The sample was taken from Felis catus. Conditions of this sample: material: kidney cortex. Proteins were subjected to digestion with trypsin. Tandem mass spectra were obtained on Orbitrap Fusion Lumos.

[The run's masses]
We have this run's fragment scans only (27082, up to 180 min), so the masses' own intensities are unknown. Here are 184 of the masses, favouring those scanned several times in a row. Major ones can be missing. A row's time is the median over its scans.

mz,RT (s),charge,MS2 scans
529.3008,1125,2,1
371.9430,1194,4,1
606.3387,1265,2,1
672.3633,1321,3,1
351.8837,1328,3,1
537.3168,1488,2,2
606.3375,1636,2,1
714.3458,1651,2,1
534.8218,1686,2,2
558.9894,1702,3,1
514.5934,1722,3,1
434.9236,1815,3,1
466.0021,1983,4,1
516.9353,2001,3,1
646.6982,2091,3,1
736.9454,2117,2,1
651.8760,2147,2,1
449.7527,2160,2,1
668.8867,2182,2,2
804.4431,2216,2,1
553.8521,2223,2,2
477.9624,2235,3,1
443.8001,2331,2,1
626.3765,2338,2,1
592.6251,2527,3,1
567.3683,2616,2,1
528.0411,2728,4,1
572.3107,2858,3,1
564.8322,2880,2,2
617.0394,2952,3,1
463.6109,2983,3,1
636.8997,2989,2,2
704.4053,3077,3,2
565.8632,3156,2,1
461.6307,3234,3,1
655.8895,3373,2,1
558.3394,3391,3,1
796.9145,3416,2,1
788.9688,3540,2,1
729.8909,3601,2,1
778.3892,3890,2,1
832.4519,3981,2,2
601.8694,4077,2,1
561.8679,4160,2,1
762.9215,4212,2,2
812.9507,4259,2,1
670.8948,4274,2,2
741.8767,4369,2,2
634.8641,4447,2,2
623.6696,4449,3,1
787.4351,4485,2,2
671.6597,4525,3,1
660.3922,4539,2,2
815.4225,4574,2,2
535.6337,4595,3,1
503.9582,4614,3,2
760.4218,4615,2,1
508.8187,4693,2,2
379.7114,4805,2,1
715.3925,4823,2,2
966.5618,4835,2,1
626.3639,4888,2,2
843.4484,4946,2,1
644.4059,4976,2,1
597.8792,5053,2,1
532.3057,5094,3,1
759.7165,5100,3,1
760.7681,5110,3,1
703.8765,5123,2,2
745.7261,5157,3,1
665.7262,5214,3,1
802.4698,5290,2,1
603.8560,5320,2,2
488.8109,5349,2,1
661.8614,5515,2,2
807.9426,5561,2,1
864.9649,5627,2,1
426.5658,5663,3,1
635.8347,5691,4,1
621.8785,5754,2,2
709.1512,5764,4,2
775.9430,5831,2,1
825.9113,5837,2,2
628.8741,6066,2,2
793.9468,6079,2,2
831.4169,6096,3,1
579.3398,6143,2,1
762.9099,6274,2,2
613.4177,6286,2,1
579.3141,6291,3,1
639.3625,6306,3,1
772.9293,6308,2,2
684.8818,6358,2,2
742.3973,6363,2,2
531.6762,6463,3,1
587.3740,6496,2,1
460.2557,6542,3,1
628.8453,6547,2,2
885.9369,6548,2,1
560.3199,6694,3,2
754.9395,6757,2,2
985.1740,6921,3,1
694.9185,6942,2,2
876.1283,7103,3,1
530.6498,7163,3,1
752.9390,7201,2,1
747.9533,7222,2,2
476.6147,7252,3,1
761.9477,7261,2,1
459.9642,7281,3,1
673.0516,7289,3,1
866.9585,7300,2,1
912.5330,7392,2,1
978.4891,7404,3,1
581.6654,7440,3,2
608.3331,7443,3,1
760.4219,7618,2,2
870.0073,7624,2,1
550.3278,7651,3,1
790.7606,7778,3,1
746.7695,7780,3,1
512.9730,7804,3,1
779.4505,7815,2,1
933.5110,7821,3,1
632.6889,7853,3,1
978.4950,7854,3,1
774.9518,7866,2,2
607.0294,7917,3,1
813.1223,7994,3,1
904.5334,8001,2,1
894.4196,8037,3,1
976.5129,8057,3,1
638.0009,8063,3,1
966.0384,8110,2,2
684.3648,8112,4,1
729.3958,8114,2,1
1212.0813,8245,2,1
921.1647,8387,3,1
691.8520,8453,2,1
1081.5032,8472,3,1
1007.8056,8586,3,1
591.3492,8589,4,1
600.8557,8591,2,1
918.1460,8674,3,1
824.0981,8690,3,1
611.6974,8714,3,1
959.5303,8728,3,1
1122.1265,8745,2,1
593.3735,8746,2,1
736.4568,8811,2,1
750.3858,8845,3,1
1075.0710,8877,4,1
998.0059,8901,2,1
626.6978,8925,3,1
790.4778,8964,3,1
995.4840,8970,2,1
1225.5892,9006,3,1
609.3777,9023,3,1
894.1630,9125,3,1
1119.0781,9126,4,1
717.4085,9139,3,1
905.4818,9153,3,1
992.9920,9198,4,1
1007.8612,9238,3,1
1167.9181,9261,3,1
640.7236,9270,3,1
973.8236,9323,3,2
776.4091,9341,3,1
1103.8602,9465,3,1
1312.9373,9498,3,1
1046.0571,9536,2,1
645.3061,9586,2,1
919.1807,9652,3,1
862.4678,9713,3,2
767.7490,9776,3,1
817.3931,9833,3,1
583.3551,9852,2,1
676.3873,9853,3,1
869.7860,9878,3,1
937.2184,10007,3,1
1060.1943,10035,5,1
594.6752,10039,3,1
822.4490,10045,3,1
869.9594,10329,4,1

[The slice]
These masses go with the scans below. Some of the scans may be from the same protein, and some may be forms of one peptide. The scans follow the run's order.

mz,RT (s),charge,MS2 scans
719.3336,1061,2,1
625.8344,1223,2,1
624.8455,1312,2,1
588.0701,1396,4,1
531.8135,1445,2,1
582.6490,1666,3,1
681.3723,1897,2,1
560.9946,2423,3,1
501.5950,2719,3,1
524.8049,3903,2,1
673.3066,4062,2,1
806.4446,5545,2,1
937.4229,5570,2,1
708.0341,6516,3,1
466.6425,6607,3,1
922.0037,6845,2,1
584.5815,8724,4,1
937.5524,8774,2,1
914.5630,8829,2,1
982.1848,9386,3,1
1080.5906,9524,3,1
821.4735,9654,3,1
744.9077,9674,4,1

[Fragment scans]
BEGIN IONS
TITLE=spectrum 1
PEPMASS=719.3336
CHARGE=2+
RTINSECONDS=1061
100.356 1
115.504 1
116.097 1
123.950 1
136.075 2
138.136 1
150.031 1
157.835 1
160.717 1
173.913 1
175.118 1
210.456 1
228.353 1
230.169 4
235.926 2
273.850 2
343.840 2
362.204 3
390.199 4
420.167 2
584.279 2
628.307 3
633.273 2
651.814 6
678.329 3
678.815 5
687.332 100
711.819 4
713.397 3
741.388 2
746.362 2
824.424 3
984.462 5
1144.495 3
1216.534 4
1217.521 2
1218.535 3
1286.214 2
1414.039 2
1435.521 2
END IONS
Fragment annotation: 175.118 -> y1 +R, 390.199 -> b1 +(tmt)-C(cam), 628.307 -> b3 +HT, 741.388 -> b4 +I, 633.273 -> y5-CH4SO, 746.362 -> y6-CH4SO, 824.424 -> b5-CH4SO, 984.462 -> b6-H2O, 1144.495 -> b7-H2O, 362.204 -> a1, 713.397 -> a4, 687.332 -> precursor-CH4SO^2, 230.169 -> whole tag
Putative peptide: (tmt)-C(cam)HTIM(ox)NC(cam)TR (probable)

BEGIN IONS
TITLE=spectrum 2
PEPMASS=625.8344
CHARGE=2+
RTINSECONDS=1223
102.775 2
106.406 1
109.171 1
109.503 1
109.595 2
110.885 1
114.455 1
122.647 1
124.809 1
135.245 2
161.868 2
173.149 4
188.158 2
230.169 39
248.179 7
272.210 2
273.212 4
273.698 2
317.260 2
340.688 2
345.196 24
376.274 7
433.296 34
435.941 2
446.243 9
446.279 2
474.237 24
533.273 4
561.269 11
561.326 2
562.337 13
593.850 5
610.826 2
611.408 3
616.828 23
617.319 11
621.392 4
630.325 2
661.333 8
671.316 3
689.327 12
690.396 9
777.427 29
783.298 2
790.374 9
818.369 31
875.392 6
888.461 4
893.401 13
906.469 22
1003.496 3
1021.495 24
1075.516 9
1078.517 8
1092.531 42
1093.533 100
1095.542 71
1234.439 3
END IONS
Fragment annotation: 376.274 -> y1 +K(tmt), 433.296 -> y2 +G, 562.337 -> y3 +E, 690.396 -> y4 +Q, 777.427 -> y5 +S, 906.469 -> y6 +E, 345.196 -> b1 +(tmt)-D, 474.237 -> b2 +E, 561.269 -> b3 +S, 689.327 -> b4 +Q, 818.369 -> b5 +E, 875.392 -> b6 +G, 888.461 -> y6-H2O, 671.316 -> b4-H2O, 446.243 -> a2, 533.273 -> a3, 661.333 -> a4, 790.374 -> a5, 616.828 -> precursor-H2O^2, 617.319 -> precursor-NH3^2, 230.169 -> whole tag
Putative peptide: (tmt)-DESQEGK(tmt) (confident)

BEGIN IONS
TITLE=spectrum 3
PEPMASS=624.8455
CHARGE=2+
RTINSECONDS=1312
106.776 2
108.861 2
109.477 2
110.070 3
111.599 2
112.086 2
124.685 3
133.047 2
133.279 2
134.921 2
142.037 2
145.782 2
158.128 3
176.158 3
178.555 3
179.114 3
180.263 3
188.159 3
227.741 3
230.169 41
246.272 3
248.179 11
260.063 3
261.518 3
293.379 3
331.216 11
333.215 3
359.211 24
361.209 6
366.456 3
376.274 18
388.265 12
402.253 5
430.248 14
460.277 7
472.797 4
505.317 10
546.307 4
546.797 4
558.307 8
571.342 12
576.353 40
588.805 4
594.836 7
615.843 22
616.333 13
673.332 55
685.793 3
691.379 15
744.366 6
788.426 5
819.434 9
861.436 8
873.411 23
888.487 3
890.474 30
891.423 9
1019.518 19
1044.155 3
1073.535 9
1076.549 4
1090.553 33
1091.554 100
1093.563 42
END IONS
Fragment annotation: 376.274 -> y1 +K(tmt), 505.317 -> y2 +E, 576.353 -> y3 +A, 691.379 -> y4 +D, 819.434 -> y5 +Q, 890.474 -> y6 +A, 359.211 -> b1 +(tmt)-E, 430.248 -> b2 +A, 558.307 -> b3 +Q, 673.332 -> b4 +D, 744.366 -> b5 +A, 873.411 -> b6 +E, 331.216 -> a1, 402.253 -> a2, 615.843 -> precursor-H2O^2, 616.333 -> precursor-NH3^2, 230.169 -> whole tag
Putative peptide: (tmt)-EAQDAEK(tmt) (confident)

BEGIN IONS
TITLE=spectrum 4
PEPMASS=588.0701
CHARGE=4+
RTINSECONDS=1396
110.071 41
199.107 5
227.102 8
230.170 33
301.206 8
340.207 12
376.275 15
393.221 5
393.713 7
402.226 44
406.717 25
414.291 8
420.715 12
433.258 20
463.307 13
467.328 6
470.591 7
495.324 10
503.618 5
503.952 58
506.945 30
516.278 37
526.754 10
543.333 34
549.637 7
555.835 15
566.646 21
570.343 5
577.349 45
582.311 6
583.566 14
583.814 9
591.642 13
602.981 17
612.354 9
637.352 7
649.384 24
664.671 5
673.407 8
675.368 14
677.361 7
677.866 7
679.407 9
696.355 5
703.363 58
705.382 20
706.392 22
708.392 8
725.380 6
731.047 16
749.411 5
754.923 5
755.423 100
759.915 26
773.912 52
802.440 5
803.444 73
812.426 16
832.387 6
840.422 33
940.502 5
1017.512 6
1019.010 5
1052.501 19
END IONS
Fragment annotation: 376.275 -> y1 +K(tmt), 463.307 -> y2 +S, 577.349 -> y3 +N, 706.392 -> y4 +E, 803.444 -> y5 +P, 402.226 -> y5^2, 940.502 -> y6 +H, 649.384 -> y7^2 +K(tmt), 433.258 -> y7^3, 755.423 -> y9^2 +PD, 503.952 -> y9^3, 549.637 -> y10^3 +H, 602.981 -> y11^3 +C(cam), 301.206 -> b1 +(tmt)-A, 414.291 -> b2 +L, 543.333 -> b3 +E, 703.363 -> b4 +C(cam), 840.422 -> b5 +H, 420.715 -> b5^2, 1052.501 -> b7 +PD, 526.754 -> b7^2, 705.382 -> b8^2 +K(tmt), 470.591 -> b8^3, 773.912 -> b9^2 +H, 516.278 -> b9^3, 591.642 -> b11^3 +PE, 393.221 -> y5-H2O^2, 393.713 -> y5-NH3^2, 675.368 -> a4, 812.426 -> a5, 583.566 -> precursor-H2O^4, 583.814 -> precursor-NH3^4, 199.107 -> int(PE-CO), 227.102 -> int(PE), 467.328 -> int(K(tmt)H-CO), 495.324 -> int(K(tmt)H), 570.343 -> int(PDK(tmt)), 110.071 -> H immonium, 230.170 -> whole tag
Putative peptide: (tmt)-ALEC(cam)HPDK(tmt)HPENSK(tmt) (confident)

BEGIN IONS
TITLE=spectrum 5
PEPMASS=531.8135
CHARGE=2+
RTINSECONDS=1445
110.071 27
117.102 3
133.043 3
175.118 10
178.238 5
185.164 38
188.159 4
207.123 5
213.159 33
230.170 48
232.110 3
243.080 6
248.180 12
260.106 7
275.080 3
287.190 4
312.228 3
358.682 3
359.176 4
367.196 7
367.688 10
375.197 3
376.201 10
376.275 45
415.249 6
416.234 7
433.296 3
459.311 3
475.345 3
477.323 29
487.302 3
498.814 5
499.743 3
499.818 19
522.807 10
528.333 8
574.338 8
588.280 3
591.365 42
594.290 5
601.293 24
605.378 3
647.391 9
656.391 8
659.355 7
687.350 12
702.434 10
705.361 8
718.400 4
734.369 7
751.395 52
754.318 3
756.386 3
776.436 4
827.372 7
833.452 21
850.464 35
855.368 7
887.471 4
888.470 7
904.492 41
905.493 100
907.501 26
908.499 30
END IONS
Fragment annotation: 376.275 -> y1 +K(tmt), 477.323 -> y2 +T, 591.365 -> y3 +N, 751.395 -> y4 +C(cam), 376.201 -> y4^2, 850.464 -> y5 +V, 213.159 -> b2 +VI, 312.228 -> b3 +V, 687.350 -> b6 +C(cam)NT, 459.311 -> y2-H2O, 574.338 -> y3-NH3, 734.369 -> y4-NH3, 367.196 -> y4-H2O^2, 367.688 -> y4-NH3^2, 185.164 -> a2, 659.355 -> a6, 522.807 -> precursor-H2O^2, 232.110 -> int(VC(cam)-CO), 260.106 -> int(VC(cam)), 275.080 -> int(C(cam)N), 133.043 -> C(cam) immonium, 230.170 -> whole tag
Putative peptide: VIVC(cam)NTK(tmt) (confident)

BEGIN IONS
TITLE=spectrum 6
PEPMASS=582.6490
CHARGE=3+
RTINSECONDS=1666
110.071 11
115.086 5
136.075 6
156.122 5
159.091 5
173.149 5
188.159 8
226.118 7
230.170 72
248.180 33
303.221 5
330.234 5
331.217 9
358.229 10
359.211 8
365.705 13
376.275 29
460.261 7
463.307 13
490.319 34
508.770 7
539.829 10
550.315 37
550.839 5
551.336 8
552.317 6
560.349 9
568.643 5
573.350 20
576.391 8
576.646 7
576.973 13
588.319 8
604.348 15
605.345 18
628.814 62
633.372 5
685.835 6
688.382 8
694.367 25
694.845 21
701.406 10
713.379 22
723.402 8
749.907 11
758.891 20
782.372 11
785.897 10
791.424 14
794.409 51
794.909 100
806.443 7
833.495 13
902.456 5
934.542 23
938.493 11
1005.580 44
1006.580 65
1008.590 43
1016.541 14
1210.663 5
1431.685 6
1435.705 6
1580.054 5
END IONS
Fragment annotation: 376.275 -> y1 +K(tmt), 490.319 -> y2 +N, 605.345 -> y3 +D, 791.424 -> y4 +W, 1016.541 -> y6 +PQ, 508.770 -> y6^2, 694.367 -> y10^2, 359.211 -> b1 +(tmt)-E, 365.705 -> b5^2, 628.814 -> b9^2, 685.835 -> b10^2 +N, 588.319 -> y3-NH3, 902.456 -> y5-NH3, 713.379 -> b5-NH3, 938.493 -> b7-NH3, 331.217 -> a1, 576.646 -> precursor-H2O^3, 576.973 -> precursor-NH3^3, 159.091 -> W immonium, 230.170 -> whole tag
Putative peptide: (tmt)-EAGSRPQWDNK(tmt) (confident)

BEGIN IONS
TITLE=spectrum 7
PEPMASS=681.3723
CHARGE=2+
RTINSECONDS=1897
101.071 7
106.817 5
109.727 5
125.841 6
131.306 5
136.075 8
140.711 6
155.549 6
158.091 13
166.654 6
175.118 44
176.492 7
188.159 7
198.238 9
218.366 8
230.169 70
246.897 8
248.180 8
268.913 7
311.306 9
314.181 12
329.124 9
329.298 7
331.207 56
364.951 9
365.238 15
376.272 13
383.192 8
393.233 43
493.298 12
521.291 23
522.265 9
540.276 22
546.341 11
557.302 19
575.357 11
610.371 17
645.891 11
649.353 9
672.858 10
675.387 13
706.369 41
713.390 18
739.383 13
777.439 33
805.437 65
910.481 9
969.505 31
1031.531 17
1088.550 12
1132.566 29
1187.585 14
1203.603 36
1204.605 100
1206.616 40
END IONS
Fragment annotation: 175.118 -> y1 +R, 331.207 -> y3 +GV, 557.302 -> y5 +PE, 713.390 -> y7 +GV, 969.505 -> y9 +QQ, 393.233 -> b1 +(tmt)-Y, 521.291 -> b2 +Q, 649.353 -> b3 +Q, 706.369 -> b4 +G, 805.437 -> b5 +V, 1031.531 -> b7 +PE, 1088.550 -> b8 +G, 158.091 -> y1-NH3, 314.181 -> y3-NH3, 540.276 -> y5-NH3, 365.238 -> a1, 493.298 -> a2, 777.439 -> a5, 672.858 -> precursor-NH3^2, 383.192 -> int(GVPE), 101.071 -> Q immonium, 136.075 -> Y immonium, 230.169 -> whole tag
Putative peptide: (tmt)-YQQGVPEGVR (confident)

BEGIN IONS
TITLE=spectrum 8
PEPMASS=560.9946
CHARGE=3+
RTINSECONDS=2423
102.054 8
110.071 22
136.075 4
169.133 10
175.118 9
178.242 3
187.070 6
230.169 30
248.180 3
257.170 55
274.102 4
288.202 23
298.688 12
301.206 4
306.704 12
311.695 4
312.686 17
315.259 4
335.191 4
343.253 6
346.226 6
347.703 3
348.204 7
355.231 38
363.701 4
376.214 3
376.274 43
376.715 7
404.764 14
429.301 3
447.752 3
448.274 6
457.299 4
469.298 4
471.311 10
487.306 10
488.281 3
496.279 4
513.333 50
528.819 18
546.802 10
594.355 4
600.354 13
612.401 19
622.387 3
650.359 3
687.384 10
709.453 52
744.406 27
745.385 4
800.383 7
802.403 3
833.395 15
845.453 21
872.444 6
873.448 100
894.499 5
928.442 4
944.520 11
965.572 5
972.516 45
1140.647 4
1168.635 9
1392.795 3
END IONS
Fragment annotation: 376.274 -> y1 +K(tmt), 513.333 -> y2 +H, 257.170 -> y2^2, 612.401 -> y3 +V, 306.704 -> y3^2, 709.453 -> y4 +P, 355.231 -> y4^2, 404.764 -> y5^2 +V, 343.253 -> b1 +(tmt)-L, 471.311 -> b2 +Q, 600.354 -> b3 +E, 687.384 -> b4 +S, 744.406 -> b5 +G, 873.448 -> b6 +E, 972.516 -> b7 +V, 1168.635 -> b9 +PV, 315.259 -> a1, 845.453 -> a6, 944.520 -> a7, 1140.647 -> a9, 187.070 -> int(GE), 274.102 -> int(ESG), 102.054 -> E immonium, 110.071 -> H immonium, 230.169 -> whole tag
Putative peptide: (tmt)-LQESGEVPVHK(tmt) (confident)

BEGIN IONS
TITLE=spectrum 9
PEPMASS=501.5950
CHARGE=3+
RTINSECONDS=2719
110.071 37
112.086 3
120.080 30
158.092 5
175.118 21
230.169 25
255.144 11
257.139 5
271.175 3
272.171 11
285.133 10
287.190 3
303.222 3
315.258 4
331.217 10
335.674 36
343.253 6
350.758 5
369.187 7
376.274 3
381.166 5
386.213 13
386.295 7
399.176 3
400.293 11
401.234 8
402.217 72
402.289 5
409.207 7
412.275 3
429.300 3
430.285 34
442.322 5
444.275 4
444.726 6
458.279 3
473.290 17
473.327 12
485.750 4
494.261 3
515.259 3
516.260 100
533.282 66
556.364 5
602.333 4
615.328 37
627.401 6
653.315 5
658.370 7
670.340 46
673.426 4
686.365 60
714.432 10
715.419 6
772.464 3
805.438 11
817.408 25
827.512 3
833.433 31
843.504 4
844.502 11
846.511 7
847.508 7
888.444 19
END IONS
Fragment annotation: 175.118 -> y1 +R, 272.171 -> y2 +P, 386.213 -> y3 +N, 533.282 -> y4 +F, 670.340 -> y5 +H, 335.674 -> y5^2, 817.408 -> y6 +F, 409.207 -> y6^2, 888.444 -> y7 +A, 444.726 -> y7^2, 494.261 -> y8^2 +V, 287.190 -> b1 +(tmt)-G, 401.234 -> b2 +N, 516.260 -> b3 +D, 615.328 -> b4 +V, 686.365 -> b5 +A, 833.433 -> b6 +F, 485.750 -> b7^2 +H, 158.092 -> y1-NH3, 255.144 -> y2-NH3, 369.187 -> y3-NH3, 653.315 -> y5-NH3, 658.370 -> a5, 805.438 -> a6, 257.139 -> int(FH-CO), 285.133 -> int(FH), 399.176 -> int(HFN), 110.071 -> H immonium, 112.086 -> R-NH3 immonium, 120.080 -> F immonium, 230.169 -> whole tag
Putative peptide: (tmt)-GNDVAFHFNPR (confident)

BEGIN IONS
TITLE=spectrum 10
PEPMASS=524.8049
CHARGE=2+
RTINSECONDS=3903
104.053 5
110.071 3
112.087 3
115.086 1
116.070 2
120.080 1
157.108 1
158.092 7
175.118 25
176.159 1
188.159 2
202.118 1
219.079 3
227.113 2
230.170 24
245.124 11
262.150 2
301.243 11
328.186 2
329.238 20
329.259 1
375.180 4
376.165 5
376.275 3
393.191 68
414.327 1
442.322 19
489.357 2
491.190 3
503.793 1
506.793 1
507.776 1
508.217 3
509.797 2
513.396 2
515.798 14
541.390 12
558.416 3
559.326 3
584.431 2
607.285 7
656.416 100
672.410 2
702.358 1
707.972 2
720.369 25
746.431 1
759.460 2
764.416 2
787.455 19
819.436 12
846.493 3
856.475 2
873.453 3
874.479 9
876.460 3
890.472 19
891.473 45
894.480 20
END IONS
Fragment annotation: 175.118 -> y1 +R, 262.150 -> y2 +S, 393.191 -> y3 +M, 508.217 -> y4 +D, 607.285 -> y5 +V, 720.369 -> y6 +L, 329.238 -> b1 +(tmt)-V, 442.322 -> b2 +L, 541.390 -> b3 +V, 656.416 -> b4 +D, 787.455 -> b5 +M, 157.108 -> y1-H2O, 158.092 -> y1-NH3, 245.124 -> y2-NH3, 375.180 -> y3-H2O, 376.165 -> y3-NH3, 491.190 -> y4-NH3, 702.358 -> y6-H2O, 856.475 -> b6-H2O, 301.243 -> a1, 414.327 -> a2, 513.396 -> a3, 759.460 -> a5, 515.798 -> precursor-H2O^2, 219.079 -> int(MS), 328.186 -> int(LVD), 104.053 -> M immonium, 112.087 -> R-NH3 immonium, 230.170 -> whole tag
Putative peptide: (tmt)-VLVDMSR (confident)

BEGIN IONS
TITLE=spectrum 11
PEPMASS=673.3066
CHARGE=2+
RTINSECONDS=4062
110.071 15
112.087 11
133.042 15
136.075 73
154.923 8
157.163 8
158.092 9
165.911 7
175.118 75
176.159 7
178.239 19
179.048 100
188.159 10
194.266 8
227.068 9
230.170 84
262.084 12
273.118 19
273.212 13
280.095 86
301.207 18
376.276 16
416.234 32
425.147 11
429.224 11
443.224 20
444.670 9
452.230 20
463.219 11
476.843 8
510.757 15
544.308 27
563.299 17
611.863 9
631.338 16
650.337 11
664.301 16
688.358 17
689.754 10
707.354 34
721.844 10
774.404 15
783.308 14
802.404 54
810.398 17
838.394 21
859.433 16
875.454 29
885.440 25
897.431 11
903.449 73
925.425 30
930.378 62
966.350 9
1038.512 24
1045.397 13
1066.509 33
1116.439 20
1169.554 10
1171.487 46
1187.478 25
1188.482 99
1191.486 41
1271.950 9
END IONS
Fragment annotation: 175.118 -> y1 +R, 783.308 -> y7, 930.378 -> y8 +F, 1045.397 -> y9 +D, 301.207 -> b1 +(tmt)-A, 416.234 -> b2 +D, 563.299 -> b3 +F, 650.337 -> b4 +S, 707.354 -> b5 +G, 838.394 -> b6 +M, 925.425 -> b7 +S, 1171.487 -> b9 +MD, 158.092 -> y1-NH3, 273.118 -> y2-NH3, 273.212 -> a1, 810.398 -> a6, 897.431 -> a7, 664.301 -> precursor-H2O^2, 112.087 -> R-NH3 immonium, 230.170 -> whole tag
Putative peptide: (tmt)-ADFSGMSMDR (confident)

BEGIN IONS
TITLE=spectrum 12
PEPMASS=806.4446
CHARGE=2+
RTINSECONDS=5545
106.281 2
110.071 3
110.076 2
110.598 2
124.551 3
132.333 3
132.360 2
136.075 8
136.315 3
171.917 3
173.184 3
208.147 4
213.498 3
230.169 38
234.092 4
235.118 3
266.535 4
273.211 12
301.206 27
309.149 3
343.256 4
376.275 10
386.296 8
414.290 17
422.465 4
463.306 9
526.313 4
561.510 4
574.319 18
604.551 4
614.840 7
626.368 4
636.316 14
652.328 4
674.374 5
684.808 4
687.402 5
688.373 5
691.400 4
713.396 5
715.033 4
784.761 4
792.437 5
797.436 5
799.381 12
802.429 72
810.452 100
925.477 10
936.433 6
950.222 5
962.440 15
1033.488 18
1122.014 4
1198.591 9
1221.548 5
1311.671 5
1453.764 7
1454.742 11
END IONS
Fragment annotation: 376.275 -> y1 +K(tmt), 463.306 -> y2 +S, 626.368 -> y3 +Y, 713.396 -> y4 +S, 810.452 -> y5 +P, 925.477 -> y6 +D, 1198.591 -> y8 +C(cam)I, 1311.671 -> y9 +I, 301.206 -> b1 +(tmt)-A, 414.290 -> b2 +I, 574.319 -> b3 +C(cam), 687.402 -> b4 +I, 802.429 -> b5 +D, 792.437 -> y5-H2O, 273.211 -> a1, 386.296 -> a2, 797.436 -> precursor-H2O^2, 136.075 -> Y immonium, 230.169 -> whole tag
Putative peptide: (tmt)-AIC(cam)IDPSYSK(tmt) (confident)

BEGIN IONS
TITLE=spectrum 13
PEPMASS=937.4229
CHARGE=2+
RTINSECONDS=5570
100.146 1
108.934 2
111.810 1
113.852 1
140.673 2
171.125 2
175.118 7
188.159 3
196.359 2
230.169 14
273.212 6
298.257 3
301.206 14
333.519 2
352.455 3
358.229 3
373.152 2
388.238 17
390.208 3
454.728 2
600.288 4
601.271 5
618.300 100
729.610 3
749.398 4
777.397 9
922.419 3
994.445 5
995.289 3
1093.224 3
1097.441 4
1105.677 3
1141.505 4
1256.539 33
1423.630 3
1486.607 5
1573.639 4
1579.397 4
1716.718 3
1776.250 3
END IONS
Fragment annotation: 175.118 -> y1 +R, 390.208 -> y4 +GSA, 618.300 -> y6 +PM, 1097.441 -> y10, 1486.607 -> y13 +PYE, 1573.639 -> y14 +S, 301.206 -> b1 +(tmt)-A, 388.238 -> b2 +S, 777.397 -> b5 +PYE, 994.445 -> b7 +C(cam)G, 1141.505 -> b8 +F, 1256.539 -> b9 +D, 600.288 -> y6-H2O, 601.271 -> y6-NH3, 273.212 -> a1, 749.398 -> a5, 373.152 -> int(PMGS), 230.169 -> whole tag
Putative peptide: (tmt)-ASPYEC(cam)GFDPMGSAR (confident)

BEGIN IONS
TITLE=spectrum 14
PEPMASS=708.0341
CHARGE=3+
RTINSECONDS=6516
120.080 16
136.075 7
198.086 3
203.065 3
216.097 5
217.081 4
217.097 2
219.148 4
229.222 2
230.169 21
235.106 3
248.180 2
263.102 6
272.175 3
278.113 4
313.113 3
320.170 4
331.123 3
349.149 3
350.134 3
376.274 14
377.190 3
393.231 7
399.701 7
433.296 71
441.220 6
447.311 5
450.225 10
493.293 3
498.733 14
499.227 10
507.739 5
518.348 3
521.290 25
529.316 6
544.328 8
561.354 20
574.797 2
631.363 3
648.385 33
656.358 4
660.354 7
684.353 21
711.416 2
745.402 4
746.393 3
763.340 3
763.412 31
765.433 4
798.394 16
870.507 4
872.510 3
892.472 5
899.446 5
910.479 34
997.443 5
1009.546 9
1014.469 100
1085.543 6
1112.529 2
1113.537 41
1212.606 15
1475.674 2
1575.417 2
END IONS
Fragment annotation: 376.274 -> y1 +K(tmt), 433.296 -> y2 +G, 561.354 -> y3 +Q, 648.385 -> y4 +S, 763.412 -> y5 +D, 910.479 -> y6 +F, 1009.546 -> y7 +V, 393.231 -> b1 +(tmt)-Y, 521.290 -> b2 +Q, 684.353 -> b3 +Y, 798.394 -> b4 +N, 899.446 -> b5 +T, 1014.469 -> b6 +D, 1113.537 -> b7 +V, 1212.606 -> b8 +V, 544.328 -> y3-NH3, 631.363 -> y4-NH3, 745.402 -> y5-H2O, 892.472 -> y6-H2O, 997.443 -> b6-NH3, 493.293 -> a2, 656.358 -> a3, 1085.543 -> a7, 198.086 -> int(NT-H2O), 203.065 -> int(DS), 216.097 -> int(NT), 217.081 -> int(TD), 235.106 -> int(FD-CO), 263.102 -> int(FD), 278.113 -> int(YN), 313.113 -> int(NTD-H2O), 331.123 -> int(NTD), 350.134 -> int(FDS), 120.080 -> F immonium, 136.075 -> Y immonium, 230.169 -> whole tag
Putative peptide: (tmt)-YQYNTDVVFDSQGK(tmt) (confident)

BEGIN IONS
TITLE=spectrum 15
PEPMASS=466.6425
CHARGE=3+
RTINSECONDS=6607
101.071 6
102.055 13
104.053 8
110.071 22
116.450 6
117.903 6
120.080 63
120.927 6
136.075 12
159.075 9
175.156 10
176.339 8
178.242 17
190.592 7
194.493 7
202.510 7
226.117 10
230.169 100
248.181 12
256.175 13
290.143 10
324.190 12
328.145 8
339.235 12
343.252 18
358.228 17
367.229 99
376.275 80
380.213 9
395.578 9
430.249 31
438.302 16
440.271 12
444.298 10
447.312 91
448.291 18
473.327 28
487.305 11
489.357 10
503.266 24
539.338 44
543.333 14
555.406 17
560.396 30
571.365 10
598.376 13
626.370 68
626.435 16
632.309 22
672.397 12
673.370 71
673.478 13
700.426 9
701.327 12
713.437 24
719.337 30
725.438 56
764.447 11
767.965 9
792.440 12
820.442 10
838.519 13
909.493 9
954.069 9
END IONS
Fragment annotation: 376.275 -> y1 +K(tmt), 447.312 -> y2 +A, 560.396 -> y3 +L, 673.478 -> y4 +I, 430.249 -> b2 +(tmt)-EA, 626.370 -> b4 +PV, 725.438 -> b5 +V, 838.519 -> b6 +I, 598.376 -> a4, 102.055 -> E immonium, 230.169 -> whole tag
Putative peptide: (tmt)-EAPVVILAK(tmt) (confident)

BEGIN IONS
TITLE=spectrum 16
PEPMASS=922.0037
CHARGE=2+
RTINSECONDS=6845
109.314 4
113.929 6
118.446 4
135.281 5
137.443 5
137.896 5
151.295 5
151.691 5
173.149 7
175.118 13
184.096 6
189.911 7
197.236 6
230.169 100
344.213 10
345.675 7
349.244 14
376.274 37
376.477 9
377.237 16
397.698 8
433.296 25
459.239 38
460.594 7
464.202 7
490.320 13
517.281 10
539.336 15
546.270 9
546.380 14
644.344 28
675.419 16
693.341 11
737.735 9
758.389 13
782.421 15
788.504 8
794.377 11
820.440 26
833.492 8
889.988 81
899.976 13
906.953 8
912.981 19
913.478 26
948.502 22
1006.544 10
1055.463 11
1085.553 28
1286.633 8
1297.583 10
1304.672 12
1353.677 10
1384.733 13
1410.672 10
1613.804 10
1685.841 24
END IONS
Fragment annotation: 376.274 -> y1 +K(tmt), 539.336 -> y2 +Y, 782.421 -> y4 +NE, 1353.677 -> y9, 377.237 -> b1 +(tmt)-F, 490.320 -> b2 +L, 820.440 -> b5 +SQD, 948.502 -> b6 +Q, 1304.672 -> b9 +INE, 1006.544 -> y6-NH3, 349.244 -> a1, 913.478 -> precursor-NH3^2, 230.169 -> whole tag
Putative peptide: (tmt)-FLSQDQINEYK(tmt) (confident)
Probable co-eluting peptide: (tmt)-NDSFTTC(cam)IELGK(tmt) (2+), giving 433.296 -> y2, 459.239 -> b2, 546.270 -> b3, 546.380 -> y3, 675.419 -> y4, 693.341 -> b4, 788.504 -> y5, 1055.463 -> b7, 1297.583 -> b9, 1384.733 -> y10, 1410.672 -> b10

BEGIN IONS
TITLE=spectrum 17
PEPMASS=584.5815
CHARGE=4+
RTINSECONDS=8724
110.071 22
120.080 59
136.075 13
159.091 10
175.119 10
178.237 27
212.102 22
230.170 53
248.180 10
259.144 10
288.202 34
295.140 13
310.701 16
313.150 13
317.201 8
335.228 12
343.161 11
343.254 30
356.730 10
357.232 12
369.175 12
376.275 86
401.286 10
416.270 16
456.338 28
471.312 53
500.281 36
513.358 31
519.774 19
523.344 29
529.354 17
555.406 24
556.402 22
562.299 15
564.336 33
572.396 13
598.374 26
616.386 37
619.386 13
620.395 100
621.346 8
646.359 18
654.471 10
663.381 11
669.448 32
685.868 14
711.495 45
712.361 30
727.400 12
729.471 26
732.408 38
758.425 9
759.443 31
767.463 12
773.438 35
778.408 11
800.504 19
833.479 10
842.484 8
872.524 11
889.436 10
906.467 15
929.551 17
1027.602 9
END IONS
Fragment annotation: 376.275 -> y1 +K(tmt), 523.344 -> y2 +F, 620.395 -> y3 +P, 310.701 -> y3^2, 767.463 -> y4 +F, 317.201 -> b1 +(tmt)-S, 416.270 -> b2 +V, 529.354 -> b3 +I, 616.386 -> b4 +S, 729.471 -> b5 +L, 800.504 -> b6 +A, 598.374 -> b4-H2O, 1027.602 -> b9-H2O, 295.140 -> int(PNT-H2O), 313.150 -> int(PNT), 343.161 -> int(TGSP), 120.080 -> F immonium, 230.170 -> whole tag
Putative peptide: (tmt)-SVISLATGSPNPNTFPFK(tmt) (confident)

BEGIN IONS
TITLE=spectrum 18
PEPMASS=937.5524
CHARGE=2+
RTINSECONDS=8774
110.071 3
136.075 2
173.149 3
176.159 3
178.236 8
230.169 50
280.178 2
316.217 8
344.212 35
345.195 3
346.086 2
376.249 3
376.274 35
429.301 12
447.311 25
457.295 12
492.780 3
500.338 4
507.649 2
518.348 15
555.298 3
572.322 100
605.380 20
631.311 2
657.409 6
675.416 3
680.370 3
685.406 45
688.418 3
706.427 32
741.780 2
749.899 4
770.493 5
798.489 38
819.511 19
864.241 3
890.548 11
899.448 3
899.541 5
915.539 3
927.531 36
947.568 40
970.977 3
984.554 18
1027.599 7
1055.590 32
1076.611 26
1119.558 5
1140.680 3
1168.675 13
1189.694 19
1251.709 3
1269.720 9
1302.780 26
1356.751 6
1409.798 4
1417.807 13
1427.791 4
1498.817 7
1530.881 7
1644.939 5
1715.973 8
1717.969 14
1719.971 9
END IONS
Fragment annotation: 376.274 -> y1 +K(tmt), 447.311 -> y2 +A, 518.348 -> y3 +A, 605.380 -> y4 +S, 706.427 -> y5 +T, 819.511 -> y6 +I, 890.548 -> y7 +A, 947.568 -> y8 +G, 1076.611 -> y9 +E, 1189.694 -> y10 +L, 1302.780 -> y11 +L, 1417.807 -> y12 +D, 1530.881 -> y13 +L, 344.212 -> b1 +(tmt)-N, 457.295 -> b2 +L, 572.322 -> b3 +D, 685.406 -> b4 +L, 798.489 -> b5 +L, 927.531 -> b6 +E, 984.554 -> b7 +G, 1055.590 -> b8 +A, 1168.675 -> b9 +I, 1269.720 -> b10 +T, 1356.751 -> b11 +S, 1427.791 -> b12 +A, 1498.817 -> b13 +A, 500.338 -> y3-H2O, 688.418 -> y5-H2O, 555.298 -> b3-NH3, 1251.709 -> b10-H2O, 316.217 -> a1, 429.301 -> a2, 657.409 -> a4, 770.493 -> a5, 899.541 -> a6, 1027.599 -> a8, 1140.680 -> a9, 230.169 -> whole tag
Putative peptide: (tmt)-NLDLLEGAITSAAK(tmt) (confident)

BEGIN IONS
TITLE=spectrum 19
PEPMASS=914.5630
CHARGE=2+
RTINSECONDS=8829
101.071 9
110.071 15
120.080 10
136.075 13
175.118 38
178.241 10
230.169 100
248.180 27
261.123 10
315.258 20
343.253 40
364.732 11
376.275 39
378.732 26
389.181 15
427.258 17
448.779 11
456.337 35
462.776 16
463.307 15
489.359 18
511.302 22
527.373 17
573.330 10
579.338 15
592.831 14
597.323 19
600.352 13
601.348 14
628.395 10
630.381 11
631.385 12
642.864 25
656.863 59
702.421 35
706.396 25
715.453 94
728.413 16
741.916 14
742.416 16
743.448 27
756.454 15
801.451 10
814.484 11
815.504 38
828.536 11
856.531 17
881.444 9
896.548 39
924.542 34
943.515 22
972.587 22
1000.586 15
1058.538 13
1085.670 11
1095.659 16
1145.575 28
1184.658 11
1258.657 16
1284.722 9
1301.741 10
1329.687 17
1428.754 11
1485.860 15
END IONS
Fragment annotation: 376.275 -> y1 +K(tmt), 489.359 -> y2 +L, 715.453 -> y4 +PE, 828.536 -> y5 +L, 972.587 -> y7 +GS, 1085.670 -> y8 +L, 1301.741 -> y10 +SE, 1485.860 -> y12 +IA, 343.253 -> b1 +(tmt)-I, 456.337 -> b2 +I, 527.373 -> b3 +A, 743.448 -> b5 +SE, 856.531 -> b6 +L, 1000.586 -> b8 +GS, 1284.722 -> y10-NH3, 642.864 -> y10-NH3^2, 1095.659 -> b9-H2O, 315.258 -> a1, 230.169 -> whole tag
Putative peptide: (tmt)-IIASELGSLPELK(tmt) (confident)
Probable co-eluting peptide: (tmt)-RLEQPAPYQVALSDELQALVDR (3+), giving 175.118 -> y1, 573.330 -> y5, 628.395 -> b3, 756.454 -> b4, 924.542 -> b6, 943.515 -> y8, 1058.538 -> y9, 1145.575 -> y10, 1184.658 -> b8, 1258.657 -> y11, 1329.687 -> y12

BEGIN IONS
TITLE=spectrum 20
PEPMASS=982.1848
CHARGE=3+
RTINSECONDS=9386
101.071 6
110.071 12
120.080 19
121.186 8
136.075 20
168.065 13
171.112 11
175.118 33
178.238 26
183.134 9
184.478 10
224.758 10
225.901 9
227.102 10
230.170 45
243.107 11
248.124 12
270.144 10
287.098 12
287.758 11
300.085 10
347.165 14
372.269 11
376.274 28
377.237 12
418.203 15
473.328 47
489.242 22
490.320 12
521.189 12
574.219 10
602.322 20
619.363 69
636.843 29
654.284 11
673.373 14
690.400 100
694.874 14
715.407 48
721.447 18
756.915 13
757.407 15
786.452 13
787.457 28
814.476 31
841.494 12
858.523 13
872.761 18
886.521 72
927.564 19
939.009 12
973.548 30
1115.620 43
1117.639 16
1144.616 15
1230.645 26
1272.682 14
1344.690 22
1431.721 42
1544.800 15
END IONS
Fragment annotation: 175.118 -> y1 +R, 347.165 -> y3 +GD, 418.203 -> y4 +A, 489.242 -> y5 +A, 602.322 -> y6 +L, 715.407 -> y7 +I, 814.476 -> y8 +V, 927.564 -> y9 +L, 1115.620 -> y11 +GM, 1230.645 -> y12 +D, 1344.690 -> y13 +N, 1431.721 -> y14 +S, 1544.800 -> y15 +L, 377.237 -> b1 +(tmt)-F, 490.320 -> b2 +L, 619.363 -> b3 +E, 690.400 -> b4 +A, 787.457 -> b5 +P, 886.521 -> b6 +V, 973.548 -> b7 +S, 1144.616 -> b9 +GN, 1272.682 -> b10 +Q, 858.523 -> a6, 243.107 -> int(NQ), 287.098 -> int(NDG), 101.071 -> Q immonium, 120.080 -> F immonium, 230.170 -> whole tag
Putative peptide: (tmt)-FLEAPVSGNQQLSNDGMLVILAAGDR (confident)

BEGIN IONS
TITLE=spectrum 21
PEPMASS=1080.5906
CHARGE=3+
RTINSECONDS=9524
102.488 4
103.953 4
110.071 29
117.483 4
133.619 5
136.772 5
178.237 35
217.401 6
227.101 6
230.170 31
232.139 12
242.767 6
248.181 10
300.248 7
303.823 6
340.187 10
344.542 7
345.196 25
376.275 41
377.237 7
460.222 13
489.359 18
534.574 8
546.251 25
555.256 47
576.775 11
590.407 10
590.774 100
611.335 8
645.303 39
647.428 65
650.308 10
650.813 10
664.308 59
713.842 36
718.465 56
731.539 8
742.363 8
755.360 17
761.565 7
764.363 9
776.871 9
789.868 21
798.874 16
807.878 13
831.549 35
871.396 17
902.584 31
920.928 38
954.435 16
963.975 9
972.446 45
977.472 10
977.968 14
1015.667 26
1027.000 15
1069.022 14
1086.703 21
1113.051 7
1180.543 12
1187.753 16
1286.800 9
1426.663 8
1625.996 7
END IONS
Fragment annotation: none made
Putative peptide: not identified

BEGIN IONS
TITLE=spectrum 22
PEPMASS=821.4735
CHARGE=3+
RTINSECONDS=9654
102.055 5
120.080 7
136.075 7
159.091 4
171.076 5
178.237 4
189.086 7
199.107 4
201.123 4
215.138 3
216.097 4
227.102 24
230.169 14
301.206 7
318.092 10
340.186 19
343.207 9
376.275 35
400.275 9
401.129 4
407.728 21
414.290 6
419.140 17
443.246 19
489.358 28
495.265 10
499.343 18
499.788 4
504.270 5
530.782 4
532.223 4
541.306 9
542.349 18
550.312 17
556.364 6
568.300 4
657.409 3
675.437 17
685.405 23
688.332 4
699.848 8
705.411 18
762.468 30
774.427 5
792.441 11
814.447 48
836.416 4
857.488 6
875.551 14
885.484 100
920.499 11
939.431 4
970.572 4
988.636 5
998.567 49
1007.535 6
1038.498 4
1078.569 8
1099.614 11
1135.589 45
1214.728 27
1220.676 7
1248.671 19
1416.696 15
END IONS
Fragment annotation: 376.275 -> y1 +K(tmt), 489.358 -> y2 +L, 675.437 -> y3 +W, 762.468 -> y4 +S, 875.551 -> y5 +L, 988.636 -> y6 +L, 1214.728 -> y8 +PE, 301.206 -> b1 +(tmt)-A, 414.290 -> b2 +L, 542.349 -> b3 +Q, 705.411 -> b4 +Y, 792.441 -> b5 +S, 920.499 -> b6 +Q, 1007.535 -> b7 +S, 1078.569 -> b8 +A, 1135.589 -> b9 +G, 1248.671 -> b10 +I, 774.427 -> b5-H2O, 1220.676 -> a10, 216.097 -> int(SAG), 340.186 -> int(IPE), 443.246 -> int(ELLS), 102.055 -> E immonium, 136.075 -> Y immonium, 159.091 -> W immonium, 230.169 -> whole tag
Putative peptide: (tmt)-ALQYSQSAGIPELLSWLK(tmt) (confident)

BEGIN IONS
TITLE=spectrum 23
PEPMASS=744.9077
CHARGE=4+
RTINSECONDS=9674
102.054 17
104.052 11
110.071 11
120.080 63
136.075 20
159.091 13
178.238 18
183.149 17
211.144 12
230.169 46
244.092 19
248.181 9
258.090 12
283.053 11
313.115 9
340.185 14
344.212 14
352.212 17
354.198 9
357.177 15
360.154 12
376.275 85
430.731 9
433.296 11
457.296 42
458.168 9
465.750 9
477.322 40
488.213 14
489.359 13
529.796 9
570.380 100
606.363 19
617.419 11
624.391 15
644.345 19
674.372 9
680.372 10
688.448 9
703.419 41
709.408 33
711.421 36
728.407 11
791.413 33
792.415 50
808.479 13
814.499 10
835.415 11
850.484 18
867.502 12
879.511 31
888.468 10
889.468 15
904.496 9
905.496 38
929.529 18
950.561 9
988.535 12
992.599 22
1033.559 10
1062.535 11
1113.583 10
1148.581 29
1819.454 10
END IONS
Fragment annotation: 376.275 -> y1 +K(tmt), 477.322 -> y2 +T, 624.391 -> y3 +F, 711.421 -> y4 +S, 867.502 -> y6 +GV, 1113.583 -> y8 +MN(deam), 709.408 -> b5, 808.479 -> b6 +V, 879.511 -> b7 +A, 992.599 -> b8 +L, 850.484 -> y6-NH3, 340.185 -> int(PLE), 102.054 -> E immonium, 104.052 -> M immonium, 120.080 -> F immonium, 230.169 -> whole tag
Putative peptide: (tmt)-DLPPGVALPLESNLAFMN(deam)GVSFTK(tmt) (probable)

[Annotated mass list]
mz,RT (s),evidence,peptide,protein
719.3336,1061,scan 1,(tmt)-C(cam)HTIM(ox)NC(cam)TR,SDHB
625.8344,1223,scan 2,(tmt)-DESQEGK(tmt),SDHB
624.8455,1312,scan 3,(tmt)-EAQDAEK(tmt),NDUFA10
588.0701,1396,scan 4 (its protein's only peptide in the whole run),(tmt)-ALEC(cam)HPDK(tmt)HPENSK(tmt),DNAJC12 (rests on one peptide)
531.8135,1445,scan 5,VIVC(cam)NTK(tmt),LGALS3
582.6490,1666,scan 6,(tmt)-EAGSRPQWDNK(tmt),SLC6A19
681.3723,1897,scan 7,(tmt)-YQQGVPEGVR,IBA57
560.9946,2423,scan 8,(tmt)-LQESGEVPVHK(tmt),"a variant or close relative of Lin-7 homolog C, crumbs cell polarity complex component (A0ABI7XY23)"
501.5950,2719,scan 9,(tmt)-GNDVAFHFNPR,LGALS3
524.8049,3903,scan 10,(tmt)-VLVDMSR,CCT2
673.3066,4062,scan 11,(tmt)-ADFSGMSMDR,SERPINB10
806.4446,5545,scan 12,(tmt)-AIC(cam)IDPSYSK(tmt),SGTA
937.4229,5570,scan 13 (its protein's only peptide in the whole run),(tmt)-ASPYEC(cam)GFDPMGSAR,MT-ND3 (rests on one peptide)
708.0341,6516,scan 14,(tmt)-YQYNTDVVFDSQGK(tmt),VNN1
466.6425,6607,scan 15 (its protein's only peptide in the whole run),(tmt)-EAPVVILAK(tmt),LARS2 (rests on one peptide)
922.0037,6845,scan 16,(tmt)-FLSQDQINEYK(tmt),CALML4
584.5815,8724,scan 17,(tmt)-SVISLATGSPNPNTFPFK(tmt),AADAT
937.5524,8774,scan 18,(tmt)-NLDLLEGAITSAAK(tmt),VNN1
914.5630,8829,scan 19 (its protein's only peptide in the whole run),(tmt)-IIASELGSLPELK(tmt),LARS1 (rests on one peptide)
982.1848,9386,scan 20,(tmt)-FLEAPVSGNQQLSNDGMLVILAAGDR,GLYR1
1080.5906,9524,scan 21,unknown,-
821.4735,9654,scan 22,(tmt)-ALQYSQSAGIPELLSWLK(tmt),AADAT
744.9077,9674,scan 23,(tmt)-DLPPGVALPLESNLAFMN(deam)GVSFTK(tmt),IBA57

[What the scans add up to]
- Scans 1 and 2: 2 peptides of Succinate dehydrogenase [ubiquinone] iron-sulfur subunit, mitochondrial (SDHB, A0ABI7ZAK4). These scans cover residues 162-168 and 244-252 of its 296 residues.
- Scans 5 and 9: 2 peptides of Galectin (LGALS3, A0ABI7Z349). These scans cover residues 192-202 and 210-216 of its 290 residues.
- Scans 7 and 23: 2 peptides of CAF17 C-terminal domain-containing protein (IBA57, A0ABI7ZZ04). These scans cover residues 333-366 of its 465 residues.
- Scans 14 and 18: 2 peptides of Pantetheinase (VNN1, A0ABI7XA64). These scans cover residues 57-70 and 159-172 of its 519 residues.
- Scans 17 and 22: 2 peptides of Aminotransferase class I/classII large domain-containing protein (AADAT, A0ABI7WUM6). These scans cover residues 32-49 and 71-88 of its 425 residues.